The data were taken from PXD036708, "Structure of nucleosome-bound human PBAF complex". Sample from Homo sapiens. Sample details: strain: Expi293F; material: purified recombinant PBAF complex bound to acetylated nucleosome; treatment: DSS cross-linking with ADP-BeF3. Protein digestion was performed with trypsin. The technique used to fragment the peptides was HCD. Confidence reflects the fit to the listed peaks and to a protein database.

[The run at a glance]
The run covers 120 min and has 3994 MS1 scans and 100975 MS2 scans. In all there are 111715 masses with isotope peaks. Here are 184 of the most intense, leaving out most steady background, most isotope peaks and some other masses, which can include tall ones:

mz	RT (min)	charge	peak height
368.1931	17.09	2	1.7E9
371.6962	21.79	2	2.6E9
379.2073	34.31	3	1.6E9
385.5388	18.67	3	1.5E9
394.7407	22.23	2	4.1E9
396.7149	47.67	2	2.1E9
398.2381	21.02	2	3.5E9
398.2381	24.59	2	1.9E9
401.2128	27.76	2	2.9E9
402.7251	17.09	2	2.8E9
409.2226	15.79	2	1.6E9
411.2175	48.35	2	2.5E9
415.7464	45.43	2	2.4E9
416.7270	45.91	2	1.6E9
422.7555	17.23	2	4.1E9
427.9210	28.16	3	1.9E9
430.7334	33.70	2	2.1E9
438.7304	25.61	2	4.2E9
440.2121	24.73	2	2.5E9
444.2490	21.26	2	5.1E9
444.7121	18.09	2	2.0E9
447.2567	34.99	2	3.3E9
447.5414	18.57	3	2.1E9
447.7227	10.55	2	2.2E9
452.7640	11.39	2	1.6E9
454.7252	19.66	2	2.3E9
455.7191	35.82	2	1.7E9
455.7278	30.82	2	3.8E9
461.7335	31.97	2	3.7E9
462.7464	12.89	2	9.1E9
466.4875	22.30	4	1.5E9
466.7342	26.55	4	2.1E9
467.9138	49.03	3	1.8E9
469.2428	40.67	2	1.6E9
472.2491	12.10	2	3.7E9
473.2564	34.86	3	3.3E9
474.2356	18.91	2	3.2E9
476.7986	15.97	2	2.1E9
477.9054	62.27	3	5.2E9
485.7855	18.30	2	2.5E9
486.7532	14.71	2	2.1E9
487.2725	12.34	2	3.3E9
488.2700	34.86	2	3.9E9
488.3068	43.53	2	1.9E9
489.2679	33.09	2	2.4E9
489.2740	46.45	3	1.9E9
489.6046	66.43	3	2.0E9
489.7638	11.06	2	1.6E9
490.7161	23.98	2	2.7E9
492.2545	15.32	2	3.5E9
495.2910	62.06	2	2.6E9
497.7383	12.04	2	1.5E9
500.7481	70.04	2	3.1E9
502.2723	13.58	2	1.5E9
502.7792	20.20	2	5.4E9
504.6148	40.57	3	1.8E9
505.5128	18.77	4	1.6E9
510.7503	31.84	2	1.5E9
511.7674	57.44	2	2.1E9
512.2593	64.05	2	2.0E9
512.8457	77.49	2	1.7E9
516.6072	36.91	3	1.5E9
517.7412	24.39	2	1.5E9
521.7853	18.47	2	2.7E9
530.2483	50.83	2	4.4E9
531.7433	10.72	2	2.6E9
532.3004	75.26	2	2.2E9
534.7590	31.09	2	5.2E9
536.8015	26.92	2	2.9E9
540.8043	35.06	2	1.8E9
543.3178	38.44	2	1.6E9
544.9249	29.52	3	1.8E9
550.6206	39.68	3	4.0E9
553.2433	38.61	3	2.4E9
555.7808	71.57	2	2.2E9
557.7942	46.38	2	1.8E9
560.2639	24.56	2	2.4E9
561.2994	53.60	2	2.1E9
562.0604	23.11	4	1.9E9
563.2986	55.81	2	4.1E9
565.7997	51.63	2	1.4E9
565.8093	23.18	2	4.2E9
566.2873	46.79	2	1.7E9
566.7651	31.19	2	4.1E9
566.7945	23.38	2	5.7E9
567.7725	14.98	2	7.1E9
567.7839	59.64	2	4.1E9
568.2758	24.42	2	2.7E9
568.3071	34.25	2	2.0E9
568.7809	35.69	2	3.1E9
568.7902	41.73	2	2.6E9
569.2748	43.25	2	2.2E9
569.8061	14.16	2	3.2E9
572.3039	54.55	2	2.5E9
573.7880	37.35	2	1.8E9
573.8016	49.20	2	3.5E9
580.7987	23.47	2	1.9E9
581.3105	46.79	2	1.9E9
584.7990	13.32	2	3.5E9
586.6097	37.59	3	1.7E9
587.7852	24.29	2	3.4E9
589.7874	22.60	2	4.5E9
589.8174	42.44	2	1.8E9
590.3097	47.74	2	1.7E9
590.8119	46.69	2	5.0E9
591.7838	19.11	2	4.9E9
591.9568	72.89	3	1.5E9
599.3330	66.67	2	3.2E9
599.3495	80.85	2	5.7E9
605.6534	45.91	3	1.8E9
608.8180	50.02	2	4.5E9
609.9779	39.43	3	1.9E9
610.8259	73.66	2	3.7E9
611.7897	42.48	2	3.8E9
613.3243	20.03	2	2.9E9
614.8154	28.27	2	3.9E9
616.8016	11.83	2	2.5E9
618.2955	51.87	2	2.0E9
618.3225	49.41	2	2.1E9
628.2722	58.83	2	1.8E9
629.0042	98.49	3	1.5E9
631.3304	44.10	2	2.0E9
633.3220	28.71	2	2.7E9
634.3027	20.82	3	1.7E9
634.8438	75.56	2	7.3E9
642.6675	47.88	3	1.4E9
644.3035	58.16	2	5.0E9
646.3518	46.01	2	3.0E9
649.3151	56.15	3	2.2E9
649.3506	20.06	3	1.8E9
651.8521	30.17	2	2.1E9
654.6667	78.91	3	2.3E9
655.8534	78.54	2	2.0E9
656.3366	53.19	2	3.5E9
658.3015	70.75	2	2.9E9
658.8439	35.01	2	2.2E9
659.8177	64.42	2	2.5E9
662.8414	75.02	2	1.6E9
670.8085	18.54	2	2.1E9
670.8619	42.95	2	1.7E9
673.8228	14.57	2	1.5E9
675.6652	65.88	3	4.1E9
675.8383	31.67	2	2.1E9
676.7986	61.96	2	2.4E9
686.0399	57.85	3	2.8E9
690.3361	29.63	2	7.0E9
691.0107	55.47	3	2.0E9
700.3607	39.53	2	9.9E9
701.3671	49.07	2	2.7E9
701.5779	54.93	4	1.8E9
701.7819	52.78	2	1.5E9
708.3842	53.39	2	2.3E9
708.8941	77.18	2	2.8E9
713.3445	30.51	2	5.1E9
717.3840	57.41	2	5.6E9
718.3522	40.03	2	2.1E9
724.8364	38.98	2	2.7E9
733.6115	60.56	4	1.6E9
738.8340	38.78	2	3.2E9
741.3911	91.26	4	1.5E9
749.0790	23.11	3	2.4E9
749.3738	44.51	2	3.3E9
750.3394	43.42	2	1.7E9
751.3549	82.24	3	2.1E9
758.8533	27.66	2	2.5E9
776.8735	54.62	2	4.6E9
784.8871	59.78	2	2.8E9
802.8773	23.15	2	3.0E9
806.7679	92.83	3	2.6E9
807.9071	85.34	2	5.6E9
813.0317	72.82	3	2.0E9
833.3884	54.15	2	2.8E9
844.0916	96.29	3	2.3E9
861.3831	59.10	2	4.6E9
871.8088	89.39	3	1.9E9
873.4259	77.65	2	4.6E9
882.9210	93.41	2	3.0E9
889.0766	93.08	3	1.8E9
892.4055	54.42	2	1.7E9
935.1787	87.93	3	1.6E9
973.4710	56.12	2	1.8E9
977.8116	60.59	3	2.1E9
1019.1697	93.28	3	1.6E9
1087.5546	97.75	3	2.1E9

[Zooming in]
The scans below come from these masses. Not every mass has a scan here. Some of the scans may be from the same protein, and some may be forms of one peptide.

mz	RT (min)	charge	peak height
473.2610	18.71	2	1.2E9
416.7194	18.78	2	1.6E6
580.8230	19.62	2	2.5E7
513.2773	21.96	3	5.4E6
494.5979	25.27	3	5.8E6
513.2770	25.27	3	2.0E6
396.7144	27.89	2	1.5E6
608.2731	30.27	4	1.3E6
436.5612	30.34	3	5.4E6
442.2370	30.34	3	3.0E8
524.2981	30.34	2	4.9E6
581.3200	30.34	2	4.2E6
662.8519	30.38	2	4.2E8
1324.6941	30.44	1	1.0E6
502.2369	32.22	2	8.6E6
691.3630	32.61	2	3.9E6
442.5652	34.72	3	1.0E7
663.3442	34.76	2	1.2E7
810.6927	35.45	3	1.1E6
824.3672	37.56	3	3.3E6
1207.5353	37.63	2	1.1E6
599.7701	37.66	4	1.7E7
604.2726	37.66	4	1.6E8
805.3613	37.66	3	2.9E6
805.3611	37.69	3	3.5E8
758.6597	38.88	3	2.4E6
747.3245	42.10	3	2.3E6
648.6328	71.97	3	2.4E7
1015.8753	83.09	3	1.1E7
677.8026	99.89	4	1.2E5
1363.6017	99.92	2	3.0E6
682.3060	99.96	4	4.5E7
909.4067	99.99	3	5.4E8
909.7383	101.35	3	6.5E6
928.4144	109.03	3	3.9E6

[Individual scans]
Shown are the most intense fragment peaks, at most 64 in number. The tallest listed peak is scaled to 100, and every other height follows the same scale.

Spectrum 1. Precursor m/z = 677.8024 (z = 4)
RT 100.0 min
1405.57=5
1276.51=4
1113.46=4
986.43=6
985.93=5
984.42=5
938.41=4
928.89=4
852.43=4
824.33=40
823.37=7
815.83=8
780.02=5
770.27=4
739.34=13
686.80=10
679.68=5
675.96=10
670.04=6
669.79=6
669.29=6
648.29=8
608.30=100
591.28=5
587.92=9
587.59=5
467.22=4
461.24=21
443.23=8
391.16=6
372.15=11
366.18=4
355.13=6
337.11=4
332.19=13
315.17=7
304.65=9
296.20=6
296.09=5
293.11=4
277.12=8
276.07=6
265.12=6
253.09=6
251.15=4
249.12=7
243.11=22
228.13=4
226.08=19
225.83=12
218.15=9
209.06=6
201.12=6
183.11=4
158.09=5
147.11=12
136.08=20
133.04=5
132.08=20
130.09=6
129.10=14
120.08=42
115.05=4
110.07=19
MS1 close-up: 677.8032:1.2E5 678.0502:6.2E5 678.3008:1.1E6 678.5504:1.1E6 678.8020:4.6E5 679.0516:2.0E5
Fragment ions: none made
Top candidate: unidentified

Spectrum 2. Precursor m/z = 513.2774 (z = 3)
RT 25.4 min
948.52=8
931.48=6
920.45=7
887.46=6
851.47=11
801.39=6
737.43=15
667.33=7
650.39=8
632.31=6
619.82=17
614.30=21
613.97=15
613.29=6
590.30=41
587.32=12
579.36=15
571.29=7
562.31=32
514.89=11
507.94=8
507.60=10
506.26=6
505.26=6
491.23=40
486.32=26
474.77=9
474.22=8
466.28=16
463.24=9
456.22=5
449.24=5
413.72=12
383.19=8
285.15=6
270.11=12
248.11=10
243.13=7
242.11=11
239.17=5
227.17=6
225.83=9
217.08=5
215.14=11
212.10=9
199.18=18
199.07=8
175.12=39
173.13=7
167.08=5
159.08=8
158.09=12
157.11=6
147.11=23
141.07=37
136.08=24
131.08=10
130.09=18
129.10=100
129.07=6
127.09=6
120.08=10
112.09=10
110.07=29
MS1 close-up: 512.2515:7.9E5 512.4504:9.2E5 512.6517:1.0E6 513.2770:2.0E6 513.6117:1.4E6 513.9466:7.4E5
Fragment ions: 112.09 (imm. R-NH3); 136.08 (imm. Y); 157.11 (y1-H2O); 158.09 (y1-NH3); 175.12 (y1); 463.24 (a3); 466.28 (y3); 474.77 (y8++); 491.23 (b3); 507.60 (precursor-NH3+++); 562.31 (a4); 579.36 (y4); 590.30 (b4); 650.39 (y5); 737.43 (y6); 801.39 (b6); 851.47 (y7); 948.52 (y8)
Top candidate: [Carbamidomethyl]-RYNVPNSAIYKR 65%

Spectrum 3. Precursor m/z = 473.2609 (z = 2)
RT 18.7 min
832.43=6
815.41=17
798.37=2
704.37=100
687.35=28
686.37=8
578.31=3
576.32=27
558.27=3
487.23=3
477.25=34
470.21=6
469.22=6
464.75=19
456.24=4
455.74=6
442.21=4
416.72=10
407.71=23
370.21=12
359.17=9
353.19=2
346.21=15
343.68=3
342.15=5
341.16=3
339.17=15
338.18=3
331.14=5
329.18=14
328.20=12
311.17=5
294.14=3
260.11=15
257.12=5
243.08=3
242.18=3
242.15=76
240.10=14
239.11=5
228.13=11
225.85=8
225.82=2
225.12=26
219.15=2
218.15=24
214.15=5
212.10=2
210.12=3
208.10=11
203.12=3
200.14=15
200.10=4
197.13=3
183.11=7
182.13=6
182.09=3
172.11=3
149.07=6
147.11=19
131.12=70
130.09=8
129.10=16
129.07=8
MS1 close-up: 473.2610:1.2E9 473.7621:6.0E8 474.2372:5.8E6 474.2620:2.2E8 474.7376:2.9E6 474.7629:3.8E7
Fragment ions: 129.10 (y1-H2O); 130.09 (y1-NH3); 147.11 (y1); 172.11 (internal QA-CO); 200.10 (internal QA); 200.14 (y2-H2O); 214.15 (a2); 218.15 (y2); 225.12 (b2-NH3); 228.13 (internal QV); 242.15 (b2); 257.12 (internal QQ); 260.11 (internal MQ); 328.20 (y3-H2O); 329.18 (y3-NH3); 331.14 (internal MQA); 346.21 (y3); 359.17 (internal QVM); 370.21 (b3); 416.72 (y7++); 464.75 (precursor-NH3++); 477.25 (y4); 487.23 (internal QQVM); 576.32 (y5); 687.35 (y6-NH3); 704.37 (y6); 815.41 (y7-NH3); 832.43 (y7)
Top candidate: LQQVMQAK 99%

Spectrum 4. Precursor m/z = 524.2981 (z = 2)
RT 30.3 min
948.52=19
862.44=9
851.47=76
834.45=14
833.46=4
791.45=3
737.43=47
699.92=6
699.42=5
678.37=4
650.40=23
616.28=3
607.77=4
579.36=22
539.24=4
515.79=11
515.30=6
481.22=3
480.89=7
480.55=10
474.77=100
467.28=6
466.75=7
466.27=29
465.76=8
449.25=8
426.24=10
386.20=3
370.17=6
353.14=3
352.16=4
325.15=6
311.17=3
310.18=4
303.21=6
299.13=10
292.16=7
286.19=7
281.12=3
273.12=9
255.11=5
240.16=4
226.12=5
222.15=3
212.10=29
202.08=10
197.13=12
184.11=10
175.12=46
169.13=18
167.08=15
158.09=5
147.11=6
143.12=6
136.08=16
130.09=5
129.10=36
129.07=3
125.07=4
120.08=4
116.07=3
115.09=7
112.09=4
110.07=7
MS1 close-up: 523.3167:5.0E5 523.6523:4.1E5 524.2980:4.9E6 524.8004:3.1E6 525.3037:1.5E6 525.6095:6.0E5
Fragment ions: 112.09 (imm. R-NH3); 136.08 (imm. Y); 158.09 (y1-NH3); 169.13 (a2); 175.12 (y1); 184.11 (internal PN-CO); 197.13 (b2); 202.08 (internal NS); 212.10 (internal PN); 255.11 (internal NSA-H2O); 273.12 (internal NSA); 281.12 (internal PNS-H2O); 286.19 (y2-NH3); 292.16 (internal YK); 299.13 (internal PNS); 303.21 (y2); 311.17 (b3); 370.17 (internal PNSA); 386.20 (internal NSAI); 426.24 (y7++); 449.25 (y3-NH3); 465.76 (y8-H2O++); 474.77 (y8++); 515.30 (precursor-H2O++); 515.79 (precursor-NH3++); 579.36 (y4); 650.40 (y5); 737.43 (y6); 833.46 (y7-H2O); 834.45 (y7-NH3); 851.47 (y7); 948.52 (y8)
Top candidate: VPNSAIYKR 99%

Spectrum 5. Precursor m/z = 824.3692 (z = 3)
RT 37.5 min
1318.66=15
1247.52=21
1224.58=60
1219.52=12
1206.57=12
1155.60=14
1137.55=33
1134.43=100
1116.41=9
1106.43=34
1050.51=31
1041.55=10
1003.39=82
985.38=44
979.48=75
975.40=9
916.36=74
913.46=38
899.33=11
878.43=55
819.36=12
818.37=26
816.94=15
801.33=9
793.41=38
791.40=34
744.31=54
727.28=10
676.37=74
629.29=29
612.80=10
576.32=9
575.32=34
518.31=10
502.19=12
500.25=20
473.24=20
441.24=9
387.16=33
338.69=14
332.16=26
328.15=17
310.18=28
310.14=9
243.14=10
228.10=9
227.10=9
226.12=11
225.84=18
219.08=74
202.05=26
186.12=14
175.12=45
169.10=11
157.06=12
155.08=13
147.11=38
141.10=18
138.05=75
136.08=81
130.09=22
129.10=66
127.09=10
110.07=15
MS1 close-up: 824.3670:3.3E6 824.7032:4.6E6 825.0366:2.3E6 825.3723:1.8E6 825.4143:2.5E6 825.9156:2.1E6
Fragment ions: 175.12 (y1); 219.08 (internal SM); 332.16 (internal SMI); 338.69 (y6++); 387.16 (b3); 500.25 (b4); 518.31 (y4); 575.32 (y5); 612.80 (y12++); 629.29 (b5); 676.37 (y6); 727.28 (b6-NH3); 744.31 (b6); 791.40 (y7); 801.33 (b7); 818.37 (precursor-H2O+++); 878.43 (y8); 899.33 (b8-NH3); 916.36 (b8); 975.40 (a9); 979.48 (y9); 985.38 (b9-H2O); 1003.39 (b9); 1050.51 (y10); 1106.43 (a10); 1134.43 (b10); 1137.55 (y11); 1206.57 (y12-H2O); 1219.52 (a11); 1224.58 (y12); 1247.52 (b11)
Top candidate: RDDIEDGDSMISSATSDTGSAK[Carbamidomethyl]R 70%

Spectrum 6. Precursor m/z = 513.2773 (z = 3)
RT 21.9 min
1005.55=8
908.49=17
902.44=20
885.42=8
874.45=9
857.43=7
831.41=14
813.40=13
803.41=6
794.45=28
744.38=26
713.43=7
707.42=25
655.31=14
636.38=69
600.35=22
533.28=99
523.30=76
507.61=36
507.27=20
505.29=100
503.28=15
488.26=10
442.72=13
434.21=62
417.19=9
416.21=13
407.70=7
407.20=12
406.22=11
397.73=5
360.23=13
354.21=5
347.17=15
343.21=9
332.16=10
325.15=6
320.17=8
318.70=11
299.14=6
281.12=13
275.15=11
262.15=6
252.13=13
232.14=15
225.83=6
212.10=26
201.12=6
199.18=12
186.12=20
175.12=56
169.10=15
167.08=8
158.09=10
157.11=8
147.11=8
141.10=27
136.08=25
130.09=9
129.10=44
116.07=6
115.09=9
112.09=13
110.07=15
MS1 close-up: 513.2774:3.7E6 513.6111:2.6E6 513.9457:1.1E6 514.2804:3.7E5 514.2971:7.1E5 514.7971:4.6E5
Fragment ions: 112.09 (imm. R-NH3); 136.08 (imm. Y); 157.11 (y1-H2O); 158.09 (y1-NH3); 175.12 (y1); 212.10 (internal PN); 262.15 (y3++); 281.12 (internal PNS-H2O); 299.14 (internal PNS); 318.70 (y4++); 320.17 (b2); 343.21 (y2-NH3); 354.21 (y5++); 360.23 (y2); 397.73 (y6++); 406.22 (a3); 407.20 (b7-H2O++); 416.21 (b7++); 417.19 (b3-NH3); 434.21 (b3); 442.72 (b8-H2O++); 503.28 (y8++); 505.29 (y3-H2O); 507.27 (precursor-H2O+++); 507.61 (precursor-NH3+++); 523.30 (y3); 533.28 (b4); 636.38 (y4); 707.42 (y5); 744.38 (b6); 794.45 (y6); 803.41 (a7); 813.40 (b7-H2O); 831.41 (b7); 874.45 (a8); 885.42 (b8-NH3); 902.44 (b8); 908.49 (y7); 1005.55 (y8)
Top candidate: RYNVPNSAIYK[Carbamidomethyl]R 75%

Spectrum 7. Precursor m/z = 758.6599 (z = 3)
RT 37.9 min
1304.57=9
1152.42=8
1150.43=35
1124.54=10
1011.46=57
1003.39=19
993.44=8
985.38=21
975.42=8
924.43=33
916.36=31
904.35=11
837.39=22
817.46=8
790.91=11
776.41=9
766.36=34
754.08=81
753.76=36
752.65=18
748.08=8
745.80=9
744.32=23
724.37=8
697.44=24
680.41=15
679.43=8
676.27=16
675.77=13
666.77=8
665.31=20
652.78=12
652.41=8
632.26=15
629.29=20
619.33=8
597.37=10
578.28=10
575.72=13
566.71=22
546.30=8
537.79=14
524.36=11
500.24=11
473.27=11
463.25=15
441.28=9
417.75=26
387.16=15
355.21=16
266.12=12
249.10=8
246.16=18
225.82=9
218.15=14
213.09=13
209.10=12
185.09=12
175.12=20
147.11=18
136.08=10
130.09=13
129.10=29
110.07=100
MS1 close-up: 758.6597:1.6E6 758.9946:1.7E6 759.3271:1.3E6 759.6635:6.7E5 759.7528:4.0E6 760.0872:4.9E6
Fragment ions: 129.10 (y1-H2O); 130.09 (y1-NH3); 147.11 (y1); 218.15 (y2); 387.16 (b3); 463.25 (y5); 500.24 (b4); 566.71 (b10-H2O++); 575.72 (b10++); 578.28 (y6); 629.29 (b5); 632.26 (b11++); 665.31 (y7); 666.77 (b12-H2O++); 744.32 (b6); 745.80 (b14-H2O++); 752.65 (precursor-H2O+++); 766.36 (y8); 837.39 (y9); 916.36 (b8); 924.43 (y10); 993.44 (y11-H2O); 1003.39 (b9); 1011.46 (y11); 1124.54 (y12); 1150.43 (b10)
Top candidate: RDDIEDGDSM[Oxidation]ISSATSDTGSAK 99%

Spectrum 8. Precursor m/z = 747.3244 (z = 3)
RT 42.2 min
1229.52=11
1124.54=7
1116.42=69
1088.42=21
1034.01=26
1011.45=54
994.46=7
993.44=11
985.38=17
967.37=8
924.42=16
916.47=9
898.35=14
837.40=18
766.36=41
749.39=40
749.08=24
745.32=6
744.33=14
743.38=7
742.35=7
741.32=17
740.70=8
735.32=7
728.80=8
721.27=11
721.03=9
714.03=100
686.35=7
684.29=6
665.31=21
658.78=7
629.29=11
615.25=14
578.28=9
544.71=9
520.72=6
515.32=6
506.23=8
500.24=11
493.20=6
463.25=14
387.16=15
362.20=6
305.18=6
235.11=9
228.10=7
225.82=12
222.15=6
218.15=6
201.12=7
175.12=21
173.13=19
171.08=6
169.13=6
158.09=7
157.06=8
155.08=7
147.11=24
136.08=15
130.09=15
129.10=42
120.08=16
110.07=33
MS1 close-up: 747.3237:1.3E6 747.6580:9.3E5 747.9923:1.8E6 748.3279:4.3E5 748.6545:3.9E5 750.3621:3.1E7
Fragment ions: 129.10 (y1-H2O); 130.09 (y1-NH3); 147.11 (y1); 201.12 (y2-NH3); 218.15 (y2); 305.18 (y3); 362.20 (y4); 387.16 (b3); 463.25 (y5); 493.20 (b9++); 500.24 (b4); 506.23 (y11++); 578.28 (y6); 615.25 (b11++); 629.29 (b5); 658.78 (b12++); 665.31 (y7); 728.80 (b14-H2O++); 741.32 (precursor-H2O+++); 766.36 (y8); 837.40 (y9); 898.35 (b8); 924.42 (y10); 967.37 (b9-H2O); 985.38 (b9); 993.44 (y11-H2O); 1011.45 (y11); 1116.42 (b10); 1124.54 (y12); 1229.52 (b11)
Top candidate: RDDIEDGD[Dehydrated]SMISSATSDTGSAK 45%; alternatively RDDIED[Dehydrated]GDSMISSATSDTGSAK 45%
Same sequence; the site is what is uncertain.

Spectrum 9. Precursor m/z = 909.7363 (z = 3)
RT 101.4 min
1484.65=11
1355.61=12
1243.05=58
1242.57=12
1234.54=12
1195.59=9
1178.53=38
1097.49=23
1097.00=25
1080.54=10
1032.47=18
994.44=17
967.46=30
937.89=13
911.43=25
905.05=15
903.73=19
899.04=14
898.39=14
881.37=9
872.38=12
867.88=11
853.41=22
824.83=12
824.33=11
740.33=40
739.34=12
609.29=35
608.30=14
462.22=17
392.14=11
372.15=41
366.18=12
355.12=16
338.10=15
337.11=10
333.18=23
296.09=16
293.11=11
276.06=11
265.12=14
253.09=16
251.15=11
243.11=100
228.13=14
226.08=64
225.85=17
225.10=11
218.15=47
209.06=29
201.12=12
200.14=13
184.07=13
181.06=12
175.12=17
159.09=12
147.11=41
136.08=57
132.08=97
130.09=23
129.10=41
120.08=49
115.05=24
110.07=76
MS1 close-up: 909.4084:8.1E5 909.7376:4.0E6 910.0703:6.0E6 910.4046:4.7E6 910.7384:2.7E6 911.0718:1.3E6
Fragment ions: 110.07 (imm. H); 120.08 (imm. F); 129.10 (y1-H2O); 130.09 (y1-NH3); 136.08 (imm. Y); 147.11 (y1); 200.14 (y2-H2O); 201.12 (y2-NH3); 218.15 (y2); 225.10 (b2-H2O); 226.08 (b2-NH3); 228.13 (internal LN); 243.11 (b2); 251.15 (internal HL); 253.09 (internal DH); 265.12 (internal EY-CO); 276.06 (internal C[Carbamidomethyl]D); 293.11 (internal EY); 333.18 (y3); 355.12 (b3-NH3); 366.18 (internal LDH); 372.15 (b3); 392.14 (internal FEN[Deamidated]); 462.22 (y4); 609.29 (y5); 740.33 (y6); 824.33 (b13++); 824.83 (b13++ isotope); 853.41 (y7); 867.88 (y14++); 903.73 (precursor-H2O+++); 937.89 (b15++); 967.46 (y8); 994.44 (b16++); 1032.47 (y17++); 1080.54 (y9); 1097.00 (y18++); 1178.53 (y19++); 1234.54 (y20-NH3++); 1243.05 (y20++); 1355.61 (y11); 1484.65 (y12)
Top candidate: NQEYETLDHLEC[Carbamidomethyl]DLNLMFEN[Deamidated]AK 99%

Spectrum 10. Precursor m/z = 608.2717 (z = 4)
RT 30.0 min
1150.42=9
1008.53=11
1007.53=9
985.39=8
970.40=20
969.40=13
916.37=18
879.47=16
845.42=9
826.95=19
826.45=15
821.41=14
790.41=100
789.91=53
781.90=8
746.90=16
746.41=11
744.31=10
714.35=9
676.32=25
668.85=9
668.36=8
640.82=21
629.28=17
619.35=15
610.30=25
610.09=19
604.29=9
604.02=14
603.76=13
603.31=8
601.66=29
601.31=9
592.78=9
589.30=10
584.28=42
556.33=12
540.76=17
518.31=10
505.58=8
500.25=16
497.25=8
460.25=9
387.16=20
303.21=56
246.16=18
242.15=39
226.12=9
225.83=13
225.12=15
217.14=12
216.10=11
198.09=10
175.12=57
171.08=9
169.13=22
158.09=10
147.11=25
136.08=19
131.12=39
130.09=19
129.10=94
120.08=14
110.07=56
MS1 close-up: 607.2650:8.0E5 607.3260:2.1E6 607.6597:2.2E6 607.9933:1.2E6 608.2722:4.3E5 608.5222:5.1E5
Against scan 7, the neutral mass is about 156.10 Da heavier. The peaks in common include that scan's b3, b4, b5, b6, b8 and b10. Shifted by that mass: that scan's y1 to 303.21 (y2 here), y5 to 619.35 (y6 here), y7 to 821.41 (y8 here).
Fragment ions: 158.09 (y1-NH3); 175.12 (y1); 198.09 (internal GSA-H2O); 216.10 (internal GSA); 303.21 (y2); 387.16 (b3); 497.25 (y10++); 500.25 (b4); 505.58 (y15+++); 518.31 (y5); 540.76 (y11++); 584.28 (y12++); 604.02 (precursor-NH3++++); 619.35 (y6); 629.28 (b5); 640.82 (y13++); 714.35 (y14++); 744.31 (b6); 821.41 (y8); 916.37 (b8); 985.39 (b19++); 1150.42 (b10)
Top candidate: RDDIEDGDSM[Oxidation]ISSATSDTGSAKR 99%

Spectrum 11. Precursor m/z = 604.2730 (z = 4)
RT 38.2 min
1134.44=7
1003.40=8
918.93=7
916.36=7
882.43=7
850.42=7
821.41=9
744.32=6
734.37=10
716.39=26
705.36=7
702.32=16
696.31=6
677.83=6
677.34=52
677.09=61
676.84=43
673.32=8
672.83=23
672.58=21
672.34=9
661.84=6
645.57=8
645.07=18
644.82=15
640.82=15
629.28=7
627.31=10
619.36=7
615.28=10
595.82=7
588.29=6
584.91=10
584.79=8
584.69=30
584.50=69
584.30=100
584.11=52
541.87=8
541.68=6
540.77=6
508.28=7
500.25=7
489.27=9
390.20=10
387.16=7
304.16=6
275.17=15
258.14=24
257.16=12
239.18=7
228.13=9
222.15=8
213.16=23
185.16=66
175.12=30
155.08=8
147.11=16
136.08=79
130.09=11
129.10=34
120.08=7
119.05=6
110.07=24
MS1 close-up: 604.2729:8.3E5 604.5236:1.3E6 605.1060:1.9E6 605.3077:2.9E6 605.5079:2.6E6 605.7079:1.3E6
Relative to scan 10, this peptide measures about 15.99 Da lighter. Recurring here: that scan's b5, b6, b8, y1, y6, y8, y11++ and y13++. Moved by the same mass: scan 10's b10 to 1134.44.
Fragment ions: 175.12 (y1); 387.16 (b3); 500.25 (b4); 540.77 (y11++); 619.36 (y6); 629.28 (b5); 640.82 (y13++); 734.37 (y7); 744.32 (b6); 821.41 (y8); 916.36 (b8); 1003.40 (b9); 1134.44 (b10)
Top candidate: RDDIEDGDSMISSATSDTGSAKR 90%

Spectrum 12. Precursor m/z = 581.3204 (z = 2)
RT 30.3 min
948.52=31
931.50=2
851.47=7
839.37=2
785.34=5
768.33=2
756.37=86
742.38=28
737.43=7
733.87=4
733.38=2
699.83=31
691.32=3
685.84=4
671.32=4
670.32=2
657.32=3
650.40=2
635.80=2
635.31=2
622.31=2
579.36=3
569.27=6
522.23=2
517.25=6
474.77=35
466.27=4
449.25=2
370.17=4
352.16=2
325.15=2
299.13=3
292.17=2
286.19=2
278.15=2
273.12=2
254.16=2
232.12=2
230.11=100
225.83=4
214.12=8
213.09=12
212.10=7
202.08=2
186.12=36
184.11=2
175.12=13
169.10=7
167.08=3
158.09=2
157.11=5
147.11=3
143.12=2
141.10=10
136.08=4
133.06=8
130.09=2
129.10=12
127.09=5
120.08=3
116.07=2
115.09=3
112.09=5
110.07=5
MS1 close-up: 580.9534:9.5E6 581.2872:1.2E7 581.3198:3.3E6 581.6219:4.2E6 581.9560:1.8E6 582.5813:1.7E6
Relative to scan 4, this peptide measures about 114.04 Da heavier. The two peak together, so the shorter may have broken off the longer in the ion source. The peaks in common include scan 4's y1, y4, y5, y6, y7, y8 and y8++.
Fragment ions: 112.09 (imm. R-NH3); 136.08 (imm. Y); 157.11 (y1-H2O); 158.09 (y1-NH3); 175.12 (y1); 186.12 (a2); 214.12 (b2); 273.12 (internal NSA); 286.19 (y2-NH3); 299.13 (internal PNS); 370.17 (internal PNSA); 449.25 (y3-NH3); 474.77 (y8++); 579.36 (y4); 650.40 (y5); 737.43 (y6); 851.47 (y7); 931.50 (y8-NH3); 948.52 (y8)
Top candidate: NVPNSAIYKR 99%

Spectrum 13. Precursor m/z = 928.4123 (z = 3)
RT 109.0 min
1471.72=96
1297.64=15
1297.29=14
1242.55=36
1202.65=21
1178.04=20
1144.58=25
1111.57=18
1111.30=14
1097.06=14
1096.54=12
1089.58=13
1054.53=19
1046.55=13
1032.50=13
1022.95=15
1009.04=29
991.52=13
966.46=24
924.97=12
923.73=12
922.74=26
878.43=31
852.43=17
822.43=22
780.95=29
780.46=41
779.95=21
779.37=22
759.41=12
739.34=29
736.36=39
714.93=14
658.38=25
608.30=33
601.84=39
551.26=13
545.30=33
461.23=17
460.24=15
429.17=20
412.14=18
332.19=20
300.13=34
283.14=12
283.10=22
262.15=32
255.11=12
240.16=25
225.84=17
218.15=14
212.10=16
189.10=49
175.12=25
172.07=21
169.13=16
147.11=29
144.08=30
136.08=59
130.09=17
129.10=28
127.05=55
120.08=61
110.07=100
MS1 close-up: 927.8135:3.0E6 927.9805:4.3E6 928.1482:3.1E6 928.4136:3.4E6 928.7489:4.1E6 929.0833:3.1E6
Fragment ions: 110.07 (imm. H); 120.08 (imm. F); 129.10 (y1-H2O); 130.09 (y1-NH3); 136.08 (imm. Y); 144.08 (a1); 147.11 (y1); 172.07 (b1); 218.15 (y2); 283.10 (b2-NH3); 300.13 (b2); 332.19 (y3); 412.14 (b3-NH3); 429.17 (b3); 461.23 (y4); 608.30 (y5); 739.34 (y6); 852.43 (y7); 922.74 (precursor-NH3+++); 966.46 (y8); 1022.95 (b16++); 1178.04 (y19++); 1242.55 (y20++)
Top candidate: [Carbamidomethyl]-NQEYETLDHLEC[Carbamidomethyl]DLNLMFENAK 75%

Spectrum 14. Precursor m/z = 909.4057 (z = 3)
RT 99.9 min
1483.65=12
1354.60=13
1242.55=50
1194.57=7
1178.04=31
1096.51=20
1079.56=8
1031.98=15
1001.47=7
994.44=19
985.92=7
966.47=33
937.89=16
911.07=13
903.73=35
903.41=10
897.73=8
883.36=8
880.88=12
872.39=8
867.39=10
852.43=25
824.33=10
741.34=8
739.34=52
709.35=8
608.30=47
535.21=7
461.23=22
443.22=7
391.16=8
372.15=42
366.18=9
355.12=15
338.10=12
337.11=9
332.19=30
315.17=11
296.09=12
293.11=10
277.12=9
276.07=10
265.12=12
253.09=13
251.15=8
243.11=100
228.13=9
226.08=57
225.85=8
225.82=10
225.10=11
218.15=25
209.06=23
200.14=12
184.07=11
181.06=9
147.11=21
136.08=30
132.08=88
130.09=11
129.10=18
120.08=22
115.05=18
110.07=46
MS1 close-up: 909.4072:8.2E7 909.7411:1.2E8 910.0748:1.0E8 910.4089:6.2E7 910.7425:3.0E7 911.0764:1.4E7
Compared with scan 9, this peptide measures about 0.99 Da lighter. Recurring here: scan 9's b2, b3, b13++, b15++, b16++, y1 and y2. Moved by the same mass: that scan's y3 to 332.19, y4 to 461.23, y5 to 608.30, y6 to 739.34, y7 to 852.43.
Fragment ions: 110.07 (imm. H); 120.08 (imm. F); 129.10 (y1-H2O); 130.09 (y1-NH3); 136.08 (imm. Y); 147.11 (y1); 200.14 (y2-H2O); 218.15 (y2); 225.10 (b2-H2O); 226.08 (b2-NH3); 228.13 (internal LN); 243.11 (b2); 251.15 (internal HL); 253.09 (internal DH); 265.12 (internal EY-CO); 276.07 (internal C[Carbamidomethyl]D); 277.12 (internal FE); 293.11 (internal EY); 315.17 (y3-NH3); 332.19 (y3); 355.12 (b3-NH3); 366.18 (internal LDH); 372.15 (b3); 391.16 (internal FEN); 443.22 (y4-H2O); 461.23 (y4); 535.21 (b4); 608.30 (y5); 739.34 (y6); 824.33 (b13++); 852.43 (y7); 880.88 (b14++); 903.41 (precursor-H2O+++); 903.73 (precursor-NH3+++); 937.89 (b15++); 966.47 (y8); 985.92 (b16-NH3++); 994.44 (b16++); 1031.98 (y17++); 1079.56 (y9); 1096.51 (y18++); 1178.04 (y19++); 1194.57 (y10); 1242.55 (y20++); 1354.60 (y11); 1483.65 (y12)
Top candidate: NQEYETLDHLEC[Carbamidomethyl]DLNLMFENAK 99%

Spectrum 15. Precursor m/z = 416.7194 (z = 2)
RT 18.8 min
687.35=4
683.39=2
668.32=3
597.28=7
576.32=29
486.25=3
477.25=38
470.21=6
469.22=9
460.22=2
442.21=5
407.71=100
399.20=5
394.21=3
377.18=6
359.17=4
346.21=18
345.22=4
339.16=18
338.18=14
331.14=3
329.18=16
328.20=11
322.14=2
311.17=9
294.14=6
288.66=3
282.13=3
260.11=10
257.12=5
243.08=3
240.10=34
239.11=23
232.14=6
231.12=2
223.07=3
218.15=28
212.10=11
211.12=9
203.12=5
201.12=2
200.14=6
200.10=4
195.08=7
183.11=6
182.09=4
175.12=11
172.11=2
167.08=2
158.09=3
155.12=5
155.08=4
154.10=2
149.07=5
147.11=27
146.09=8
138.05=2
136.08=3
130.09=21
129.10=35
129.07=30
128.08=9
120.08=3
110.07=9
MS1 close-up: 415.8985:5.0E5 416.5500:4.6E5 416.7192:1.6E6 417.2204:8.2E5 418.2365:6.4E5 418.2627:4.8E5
Against scan 3, the neutral mass is about 113.08 Da lighter. Recurring here: scan 3's y1, y2, y3, y4 and y5. Moved by the same mass: that scan's b3 to 257.12 (b2 here).
Fragment ions: 129.10 (y1-H2O); 130.09 (y1-NH3); 147.11 (y1); 172.11 (internal QA-CO); 200.10 (internal QA); 200.14 (y2-H2O); 201.12 (y2-NH3); 203.12 (internal VM-CO); 218.15 (y2); 231.12 (internal VM); 239.11 (b2-H2O); 240.10 (b2-NH3); 257.12 (b2); 260.11 (internal MQ); 288.66 (y5++); 328.20 (a3); 329.18 (y3-NH3); 331.14 (internal MQA); 338.18 (b3-H2O); 339.16 (b3-NH3); 346.21 (y3); 359.17 (internal QVM); 407.71 (precursor-H2O++); 460.22 (y4-NH3); 469.22 (b4-H2O); 477.25 (y4); 576.32 (y5); 597.28 (b5-H2O); 668.32 (b6-H2O); 687.35 (y6-NH3)
Top candidate: QQVMQAK 99%

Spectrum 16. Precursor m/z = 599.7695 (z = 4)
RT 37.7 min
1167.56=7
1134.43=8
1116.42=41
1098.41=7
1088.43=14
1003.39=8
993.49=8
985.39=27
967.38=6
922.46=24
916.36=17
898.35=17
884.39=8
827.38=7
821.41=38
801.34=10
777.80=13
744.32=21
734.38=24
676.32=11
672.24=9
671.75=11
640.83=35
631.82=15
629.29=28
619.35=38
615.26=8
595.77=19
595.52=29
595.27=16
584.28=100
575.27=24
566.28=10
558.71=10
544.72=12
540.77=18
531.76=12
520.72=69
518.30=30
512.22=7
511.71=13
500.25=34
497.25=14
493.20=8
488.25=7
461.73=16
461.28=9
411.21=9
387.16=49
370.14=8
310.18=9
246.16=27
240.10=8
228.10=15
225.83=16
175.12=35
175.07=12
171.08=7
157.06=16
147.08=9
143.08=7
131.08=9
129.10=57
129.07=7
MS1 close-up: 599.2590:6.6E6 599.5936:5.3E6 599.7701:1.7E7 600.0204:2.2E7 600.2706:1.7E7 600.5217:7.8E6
Fragment ions: 147.08 (internal SS-CO); 157.06 (internal SS-H2O); 175.07 (internal SS); 175.12 (y1); 310.18 (y6++); 370.14 (b3-NH3); 387.16 (b3); 411.21 (y8++); 461.28 (y4); 461.73 (y9++); 488.25 (y10-H2O++); 493.20 (b9++); 497.25 (y10++); 500.25 (b4); 518.30 (y5); 531.76 (y11-H2O++); 540.77 (y11++); 558.71 (b10++); 575.27 (y12-H2O++); 584.28 (y12++); 595.27 (precursor-H2O++++); 595.52 (precursor-NH3++++); 595.77 (precursor-NH3++++ isotope); 615.26 (b11++); 619.35 (y6); 629.29 (b5); 631.82 (y13-H2O++); 640.83 (y13++); 734.38 (y7); 744.32 (b6); 801.34 (b7); 821.41 (y8); 884.39 (y18++); 898.35 (b8-H2O); 916.36 (b8); 922.46 (y9); 967.38 (b9-H2O); 985.39 (b9); 993.49 (y10); 1088.43 (a10); 1098.41 (b10-H2O); 1116.42 (b10); 1167.56 (y12)
Top candidate: RDDIEDGDS[Dehydrated]MISSATSDTGSAKR 45%; alternatively RDDIEDGD[Dehydrated]SMISSATSDTGSAKR 45%
Same sequence; the site is what is uncertain.

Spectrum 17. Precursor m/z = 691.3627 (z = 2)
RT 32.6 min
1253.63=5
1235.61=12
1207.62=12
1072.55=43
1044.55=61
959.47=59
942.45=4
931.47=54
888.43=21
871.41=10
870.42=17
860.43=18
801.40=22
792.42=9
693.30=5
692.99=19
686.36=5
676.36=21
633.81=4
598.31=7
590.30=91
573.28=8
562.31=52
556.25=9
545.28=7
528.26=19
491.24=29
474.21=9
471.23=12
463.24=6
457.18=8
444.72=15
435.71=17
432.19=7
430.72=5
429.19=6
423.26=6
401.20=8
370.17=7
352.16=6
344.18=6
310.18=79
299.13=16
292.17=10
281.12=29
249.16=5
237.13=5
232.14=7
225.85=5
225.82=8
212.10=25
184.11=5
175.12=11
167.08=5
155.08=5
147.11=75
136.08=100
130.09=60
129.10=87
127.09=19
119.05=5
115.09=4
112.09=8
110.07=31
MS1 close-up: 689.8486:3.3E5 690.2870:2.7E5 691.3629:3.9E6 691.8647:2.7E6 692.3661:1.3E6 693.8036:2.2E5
Fragment ions: 112.09 (imm. R-NH3); 129.10 (y1-H2O); 130.09 (y1-NH3); 136.08 (imm. Y); 147.11 (y1); 184.11 (internal PN-CO); 212.10 (internal PN); 281.12 (internal PNS-H2O); 292.17 (y2-H2O); 299.13 (internal PNS); 310.18 (y2); 344.18 (b5++); 370.17 (internal PNSA); 401.20 (b6++); 423.26 (y3); 435.71 (b7-H2O++); 444.72 (b7++); 463.24 (a3); 471.23 (b8-H2O++); 474.21 (b3-NH3); 491.24 (b3); 562.31 (a4); 573.28 (b4-NH3); 590.30 (b4); 792.42 (y7); 801.40 (b6); 860.43 (a7); 870.42 (b7-H2O); 871.41 (b7-NH3); 888.43 (b7); 931.47 (a8); 942.45 (b8-NH3); 959.47 (b8); 1044.55 (a9); 1072.55 (b9); 1207.62 (a10); 1235.61 (b10)
Top candidate: [Carbamidomethyl]-RYNVPNSAIYK 30%

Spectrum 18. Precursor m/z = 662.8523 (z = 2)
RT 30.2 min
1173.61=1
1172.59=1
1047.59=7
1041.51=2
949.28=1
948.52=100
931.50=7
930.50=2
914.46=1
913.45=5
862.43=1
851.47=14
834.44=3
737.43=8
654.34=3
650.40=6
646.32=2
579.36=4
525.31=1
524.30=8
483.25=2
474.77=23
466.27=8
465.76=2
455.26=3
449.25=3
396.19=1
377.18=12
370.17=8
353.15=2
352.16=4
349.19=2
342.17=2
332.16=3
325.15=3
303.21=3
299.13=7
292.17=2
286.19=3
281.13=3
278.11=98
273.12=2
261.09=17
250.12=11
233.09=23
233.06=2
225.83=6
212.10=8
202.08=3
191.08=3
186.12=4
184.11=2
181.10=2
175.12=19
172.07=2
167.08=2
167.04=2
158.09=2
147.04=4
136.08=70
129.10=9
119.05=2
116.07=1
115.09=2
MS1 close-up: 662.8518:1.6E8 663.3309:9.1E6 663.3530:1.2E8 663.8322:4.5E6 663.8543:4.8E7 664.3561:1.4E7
Compared with scan 12, this peptide measures about 163.06 Da heavier. Recurring here: that scan's y1, y4, y5, y6, y7, y8 and y8++. Moved by the same mass: scan 12's b2 to 377.18 (b3 here).
Fragment ions: 136.08 (imm. Y); 158.09 (y1-NH3); 175.12 (y1); 184.11 (internal PN-CO); 202.08 (internal NS); 212.10 (internal PN); 250.12 (a2); 261.09 (b2-NH3); 273.12 (internal NSA); 278.11 (b2); 281.13 (internal PNS-H2O); 286.19 (y2-NH3); 292.17 (internal YK); 299.13 (internal PNS); 303.21 (y2); 349.19 (a3); 370.17 (internal PNSA); 377.18 (b3); 449.25 (y3-NH3); 465.76 (y8-H2O++); 466.27 (y3); 474.77 (y8++); 483.25 (internal PNSAI); 524.30 (y9++); 579.36 (y4); 646.32 (internal PNSAIY); 650.40 (y5); 654.34 (precursor-NH3++); 737.43 (y6); 834.44 (y7-NH3); 851.47 (y7); 930.50 (y8-H2O); 931.50 (y8-NH3); 948.52 (y8); 1047.59 (y9)
Top candidate: YNVPNSAIYKR 99%

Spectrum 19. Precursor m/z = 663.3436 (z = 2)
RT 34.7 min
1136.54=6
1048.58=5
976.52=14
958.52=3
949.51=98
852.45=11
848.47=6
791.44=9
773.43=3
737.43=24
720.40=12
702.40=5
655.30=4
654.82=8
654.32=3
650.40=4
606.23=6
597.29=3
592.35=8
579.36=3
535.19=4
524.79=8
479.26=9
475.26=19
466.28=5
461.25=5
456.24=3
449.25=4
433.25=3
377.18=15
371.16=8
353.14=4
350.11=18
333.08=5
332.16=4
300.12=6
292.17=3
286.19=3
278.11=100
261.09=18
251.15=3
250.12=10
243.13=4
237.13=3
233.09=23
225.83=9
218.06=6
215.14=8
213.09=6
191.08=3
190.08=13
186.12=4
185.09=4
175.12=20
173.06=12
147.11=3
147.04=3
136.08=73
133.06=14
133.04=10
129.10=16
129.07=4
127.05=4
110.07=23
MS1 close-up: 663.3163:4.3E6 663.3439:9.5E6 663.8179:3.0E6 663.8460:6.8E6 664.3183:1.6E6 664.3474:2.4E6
Compared with scan 18, this peptide measures about 0.98 Da heavier. The peaks in common include scan 18's b2, b3, y1, y3, y4, y5 and y6. Moved by the same mass, divided by the ion's charge: that scan's y7 to 852.45, y8 to 949.51, y8++ to 475.26, y9 to 1048.58, y9++ to 524.79.
Fragment ions: 136.08 (imm. Y); 175.12 (y1); 185.09 (internal PN[Deamidated]-CO); 213.09 (internal PN[Deamidated]); 250.12 (a2); 261.09 (b2-NH3); 278.11 (b2); 286.19 (y2-NH3); 292.17 (internal YK); 300.12 (internal PN[Deamidated]S); 371.16 (internal PN[Deamidated]SA); 377.18 (b3); 449.25 (y3-NH3); 466.28 (y3); 475.26 (y8++); 524.79 (y9++); 579.36 (y4); 650.40 (y5); 720.40 (y6-NH3); 737.43 (y6); 852.45 (y7); 949.51 (y8); 1048.58 (y9)
Top candidate: YNVPN[Deamidated]SAIYKR 99%

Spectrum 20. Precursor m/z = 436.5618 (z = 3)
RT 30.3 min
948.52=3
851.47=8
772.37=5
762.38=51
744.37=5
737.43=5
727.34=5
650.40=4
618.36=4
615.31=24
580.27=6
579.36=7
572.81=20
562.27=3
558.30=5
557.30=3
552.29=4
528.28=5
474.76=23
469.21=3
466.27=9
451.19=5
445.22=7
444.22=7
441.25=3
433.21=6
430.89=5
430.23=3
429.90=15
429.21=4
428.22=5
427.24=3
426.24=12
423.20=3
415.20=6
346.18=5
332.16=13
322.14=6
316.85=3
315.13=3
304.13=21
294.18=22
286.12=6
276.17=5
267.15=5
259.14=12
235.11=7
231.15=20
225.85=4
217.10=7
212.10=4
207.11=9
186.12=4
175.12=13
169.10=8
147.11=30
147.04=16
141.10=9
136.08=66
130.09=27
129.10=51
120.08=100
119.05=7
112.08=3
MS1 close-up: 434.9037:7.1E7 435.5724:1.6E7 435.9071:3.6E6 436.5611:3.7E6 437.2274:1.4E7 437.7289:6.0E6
Against scan 18, the neutral mass is about 17.03 Da lighter. Shared peaks include scan 18's y1, y3, y4, y5, y6, y7, y8 and y8++.
Fragment ions: 136.08 (imm. Y); 175.12 (y1); 316.85 (y8+++); 332.16 (a3); 426.24 (y7++); 430.89 (precursor-NH3+++); 466.27 (y3); 474.76 (y8++); 572.81 (y10++); 579.36 (y4); 650.40 (y5); 737.43 (y6); 851.47 (y7); 948.52 (y8)
Top candidate: YN[Ammonia-loss]VPNSAIYKR 75%

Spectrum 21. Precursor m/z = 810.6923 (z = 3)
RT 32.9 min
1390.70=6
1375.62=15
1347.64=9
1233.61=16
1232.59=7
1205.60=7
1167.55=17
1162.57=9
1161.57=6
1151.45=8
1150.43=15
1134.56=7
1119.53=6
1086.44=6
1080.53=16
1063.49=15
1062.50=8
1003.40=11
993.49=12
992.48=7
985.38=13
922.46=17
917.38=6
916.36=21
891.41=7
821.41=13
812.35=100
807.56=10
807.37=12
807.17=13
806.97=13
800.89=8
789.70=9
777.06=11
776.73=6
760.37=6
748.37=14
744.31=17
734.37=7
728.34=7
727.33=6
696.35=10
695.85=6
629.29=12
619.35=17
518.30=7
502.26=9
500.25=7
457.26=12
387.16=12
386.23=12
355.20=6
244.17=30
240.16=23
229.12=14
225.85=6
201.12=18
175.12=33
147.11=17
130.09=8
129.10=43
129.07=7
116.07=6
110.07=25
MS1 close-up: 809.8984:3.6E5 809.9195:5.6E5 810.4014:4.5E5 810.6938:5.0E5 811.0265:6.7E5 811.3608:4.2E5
The same neutral mass as scan 10, at another charge, but 3 min later. The peaks in common include that scan's b6, b8, b10, b19++, y1, y5, y6 and y8.
Fragment ions: 175.12 (y1); 387.16 (b3); 500.25 (b4); 518.30 (y5); 619.35 (y6); 629.29 (b5); 734.37 (y7); 744.31 (b6); 821.41 (y8); 916.36 (b8); 922.46 (y9); 985.38 (b19++); 993.49 (y10); 1003.40 (b9); 1062.50 (y11-H2O); 1063.49 (y11-NH3); 1080.53 (y11); 1150.43 (b10); 1167.55 (y12)
Top candidate: RDDIEDGDSM[Oxidation]ISSATSDTGSAKR 99%

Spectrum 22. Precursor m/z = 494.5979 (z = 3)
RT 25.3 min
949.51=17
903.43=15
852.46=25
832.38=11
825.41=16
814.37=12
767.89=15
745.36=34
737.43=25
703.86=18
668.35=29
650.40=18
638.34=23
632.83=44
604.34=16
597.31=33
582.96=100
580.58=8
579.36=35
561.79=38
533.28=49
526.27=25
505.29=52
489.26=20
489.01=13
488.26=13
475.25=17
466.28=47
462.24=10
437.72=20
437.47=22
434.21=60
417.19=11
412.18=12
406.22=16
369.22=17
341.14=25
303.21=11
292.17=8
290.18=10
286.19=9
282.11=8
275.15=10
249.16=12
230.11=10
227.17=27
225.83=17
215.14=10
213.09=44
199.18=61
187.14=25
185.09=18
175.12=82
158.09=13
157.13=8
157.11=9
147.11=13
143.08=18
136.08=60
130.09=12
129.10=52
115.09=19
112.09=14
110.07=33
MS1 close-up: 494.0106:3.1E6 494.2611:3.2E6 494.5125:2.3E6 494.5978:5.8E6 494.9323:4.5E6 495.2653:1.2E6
Against scan 19, the neutral mass is about 156.10 Da heavier. Shared peaks include that scan's y1, y3, y4, y5, y6, y7, y8 and y8++. Moved by the same mass: that scan's b2 to 434.21 (b3 here), b3 to 533.28 (b4 here).
Fragment ions: 112.09 (imm. R-NH3); 136.08 (imm. Y); 157.11 (y1-H2O); 158.09 (y1-NH3); 175.12 (y1); 286.19 (y2-NH3); 290.18 (y4++); 303.21 (y2); 369.22 (y6++); 406.22 (a3); 417.19 (b3-NH3); 434.21 (b3); 466.28 (y3); 475.25 (y8++); 505.29 (a4); 533.28 (b4); 579.36 (y4); 650.40 (y5); 737.43 (y6); 745.36 (b6); 814.37 (b7-H2O); 852.46 (y7); 903.43 (b8); 949.51 (y8)
Top candidate: RYNVPN[Deamidated]SAIYKR 99%

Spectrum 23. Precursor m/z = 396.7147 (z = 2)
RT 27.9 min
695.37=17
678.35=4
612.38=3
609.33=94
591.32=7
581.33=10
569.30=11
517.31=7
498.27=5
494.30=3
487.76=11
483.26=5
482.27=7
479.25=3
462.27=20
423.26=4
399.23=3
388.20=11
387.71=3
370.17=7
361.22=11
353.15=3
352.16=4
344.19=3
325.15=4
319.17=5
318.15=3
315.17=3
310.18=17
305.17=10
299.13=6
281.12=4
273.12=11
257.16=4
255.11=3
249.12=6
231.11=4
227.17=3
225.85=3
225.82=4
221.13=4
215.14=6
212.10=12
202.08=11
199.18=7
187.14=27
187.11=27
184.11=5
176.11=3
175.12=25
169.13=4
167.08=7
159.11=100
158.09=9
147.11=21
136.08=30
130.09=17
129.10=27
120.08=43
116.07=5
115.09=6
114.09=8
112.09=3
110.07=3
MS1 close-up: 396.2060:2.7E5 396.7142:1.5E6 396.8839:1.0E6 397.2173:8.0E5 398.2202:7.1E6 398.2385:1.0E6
Fragment ions: 129.10 (y1-H2O); 130.09 (y1-NH3); 136.08 (imm. Y); 147.11 (y1); 184.11 (a2); 212.10 (b2); 255.11 (internal NSA-H2O); 273.12 (internal NSA); 281.12 (b3-H2O); 299.13 (b3); 310.18 (y2); 352.16 (b4-H2O); 353.15 (b4-NH3); 370.17 (b4); 387.71 (precursor-H2O++); 388.20 (precursor-NH3++); 423.26 (y3); 494.30 (y4); 581.33 (y5); 678.35 (y6-NH3); 695.37 (y6)
Top candidate: PNSAIYK 99%

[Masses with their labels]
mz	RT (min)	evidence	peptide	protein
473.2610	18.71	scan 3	LQQVMQAK	PBRM1
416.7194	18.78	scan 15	QQVMQAK	PBRM1
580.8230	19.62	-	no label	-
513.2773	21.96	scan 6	RYNVPNSAIYK[Carbamidomethyl]R (uncertain)	PBRM1, if the peptide is right
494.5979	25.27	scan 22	RYNVPN[Deamidated]SAIYKR	PBRM1
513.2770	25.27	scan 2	[Carbamidomethyl]-RYNVPNSAIYKR (uncertain)	PBRM1, if the peptide is right
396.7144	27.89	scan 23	PNSAIYK	PBRM1
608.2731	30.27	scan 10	RDDIEDGDSM[Oxidation]ISSATSDTGSAKR	PBRM1
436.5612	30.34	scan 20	YN[Ammonia-loss]VPNSAIYKR (uncertain)	PBRM1, if the peptide is right
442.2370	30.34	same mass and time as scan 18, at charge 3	YNVPNSAIYKR	PBRM1
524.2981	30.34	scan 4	VPNSAIYKR	PBRM1
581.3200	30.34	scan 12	NVPNSAIYKR	PBRM1
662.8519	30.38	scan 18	YNVPNSAIYKR	PBRM1
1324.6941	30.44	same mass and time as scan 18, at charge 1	YNVPNSAIYKR	PBRM1
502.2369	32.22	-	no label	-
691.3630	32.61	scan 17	[Carbamidomethyl]-RYNVPNSAIYK (only a guess)	PBRM1, if the peptide is right
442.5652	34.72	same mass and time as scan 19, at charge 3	YNVPN[Deamidated]SAIYKR	PBRM1
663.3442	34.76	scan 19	YNVPN[Deamidated]SAIYKR	PBRM1
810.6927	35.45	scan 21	RDDIEDGDSM[Oxidation]ISSATSDTGSAKR	PBRM1
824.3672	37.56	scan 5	RDDIEDGDSMISSATSDTGSAK[Carbamidomethyl]R (uncertain)	PBRM1, if the peptide is right
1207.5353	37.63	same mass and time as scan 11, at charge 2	RDDIEDGDSMISSATSDTGSAKR	PBRM1
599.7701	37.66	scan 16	RDDIEDGDS[Dehydrated]MISSATSDTGSAKR (site uncertain)	PBRM1
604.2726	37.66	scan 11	RDDIEDGDSMISSATSDTGSAKR	PBRM1
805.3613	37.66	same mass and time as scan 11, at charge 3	RDDIEDGDSMISSATSDTGSAKR	PBRM1
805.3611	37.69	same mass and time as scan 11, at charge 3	RDDIEDGDSMISSATSDTGSAKR	PBRM1
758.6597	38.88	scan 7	RDDIEDGDSM[Oxidation]ISSATSDTGSAK	PBRM1
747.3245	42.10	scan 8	RDDIEDGD[Dehydrated]SMISSATSDTGSAK (site uncertain)	PBRM1
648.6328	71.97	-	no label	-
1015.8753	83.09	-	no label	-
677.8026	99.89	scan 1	no label	-
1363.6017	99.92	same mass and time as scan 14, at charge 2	NQEYETLDHLEC[Carbamidomethyl]DLNLMFENAK	PBRM1
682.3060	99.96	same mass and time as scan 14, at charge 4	NQEYETLDHLEC[Carbamidomethyl]DLNLMFENAK	PBRM1
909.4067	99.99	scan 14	NQEYETLDHLEC[Carbamidomethyl]DLNLMFENAK	PBRM1
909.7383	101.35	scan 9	NQEYETLDHLEC[Carbamidomethyl]DLNLMFEN[Deamidated]AK	PBRM1
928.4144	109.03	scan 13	[Carbamidomethyl]-NQEYETLDHLEC[Carbamidomethyl]DLNLMFENAK (uncertain)	PBRM1, if the peptide is right

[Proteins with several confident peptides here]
- Scans 3, 4, 7, 8, 9, 10, 11, 12, 14, 15, 16, 18, 19, 21, 22 and 23: 10 peptides of Protein polybromo-1 (PBRM1, Q86U86). These scans cover residues 439-472, 476-483 and 490-512 of its 1689 residues. Scans 2, 5, 6, 13, 17 and 20 may belong here too.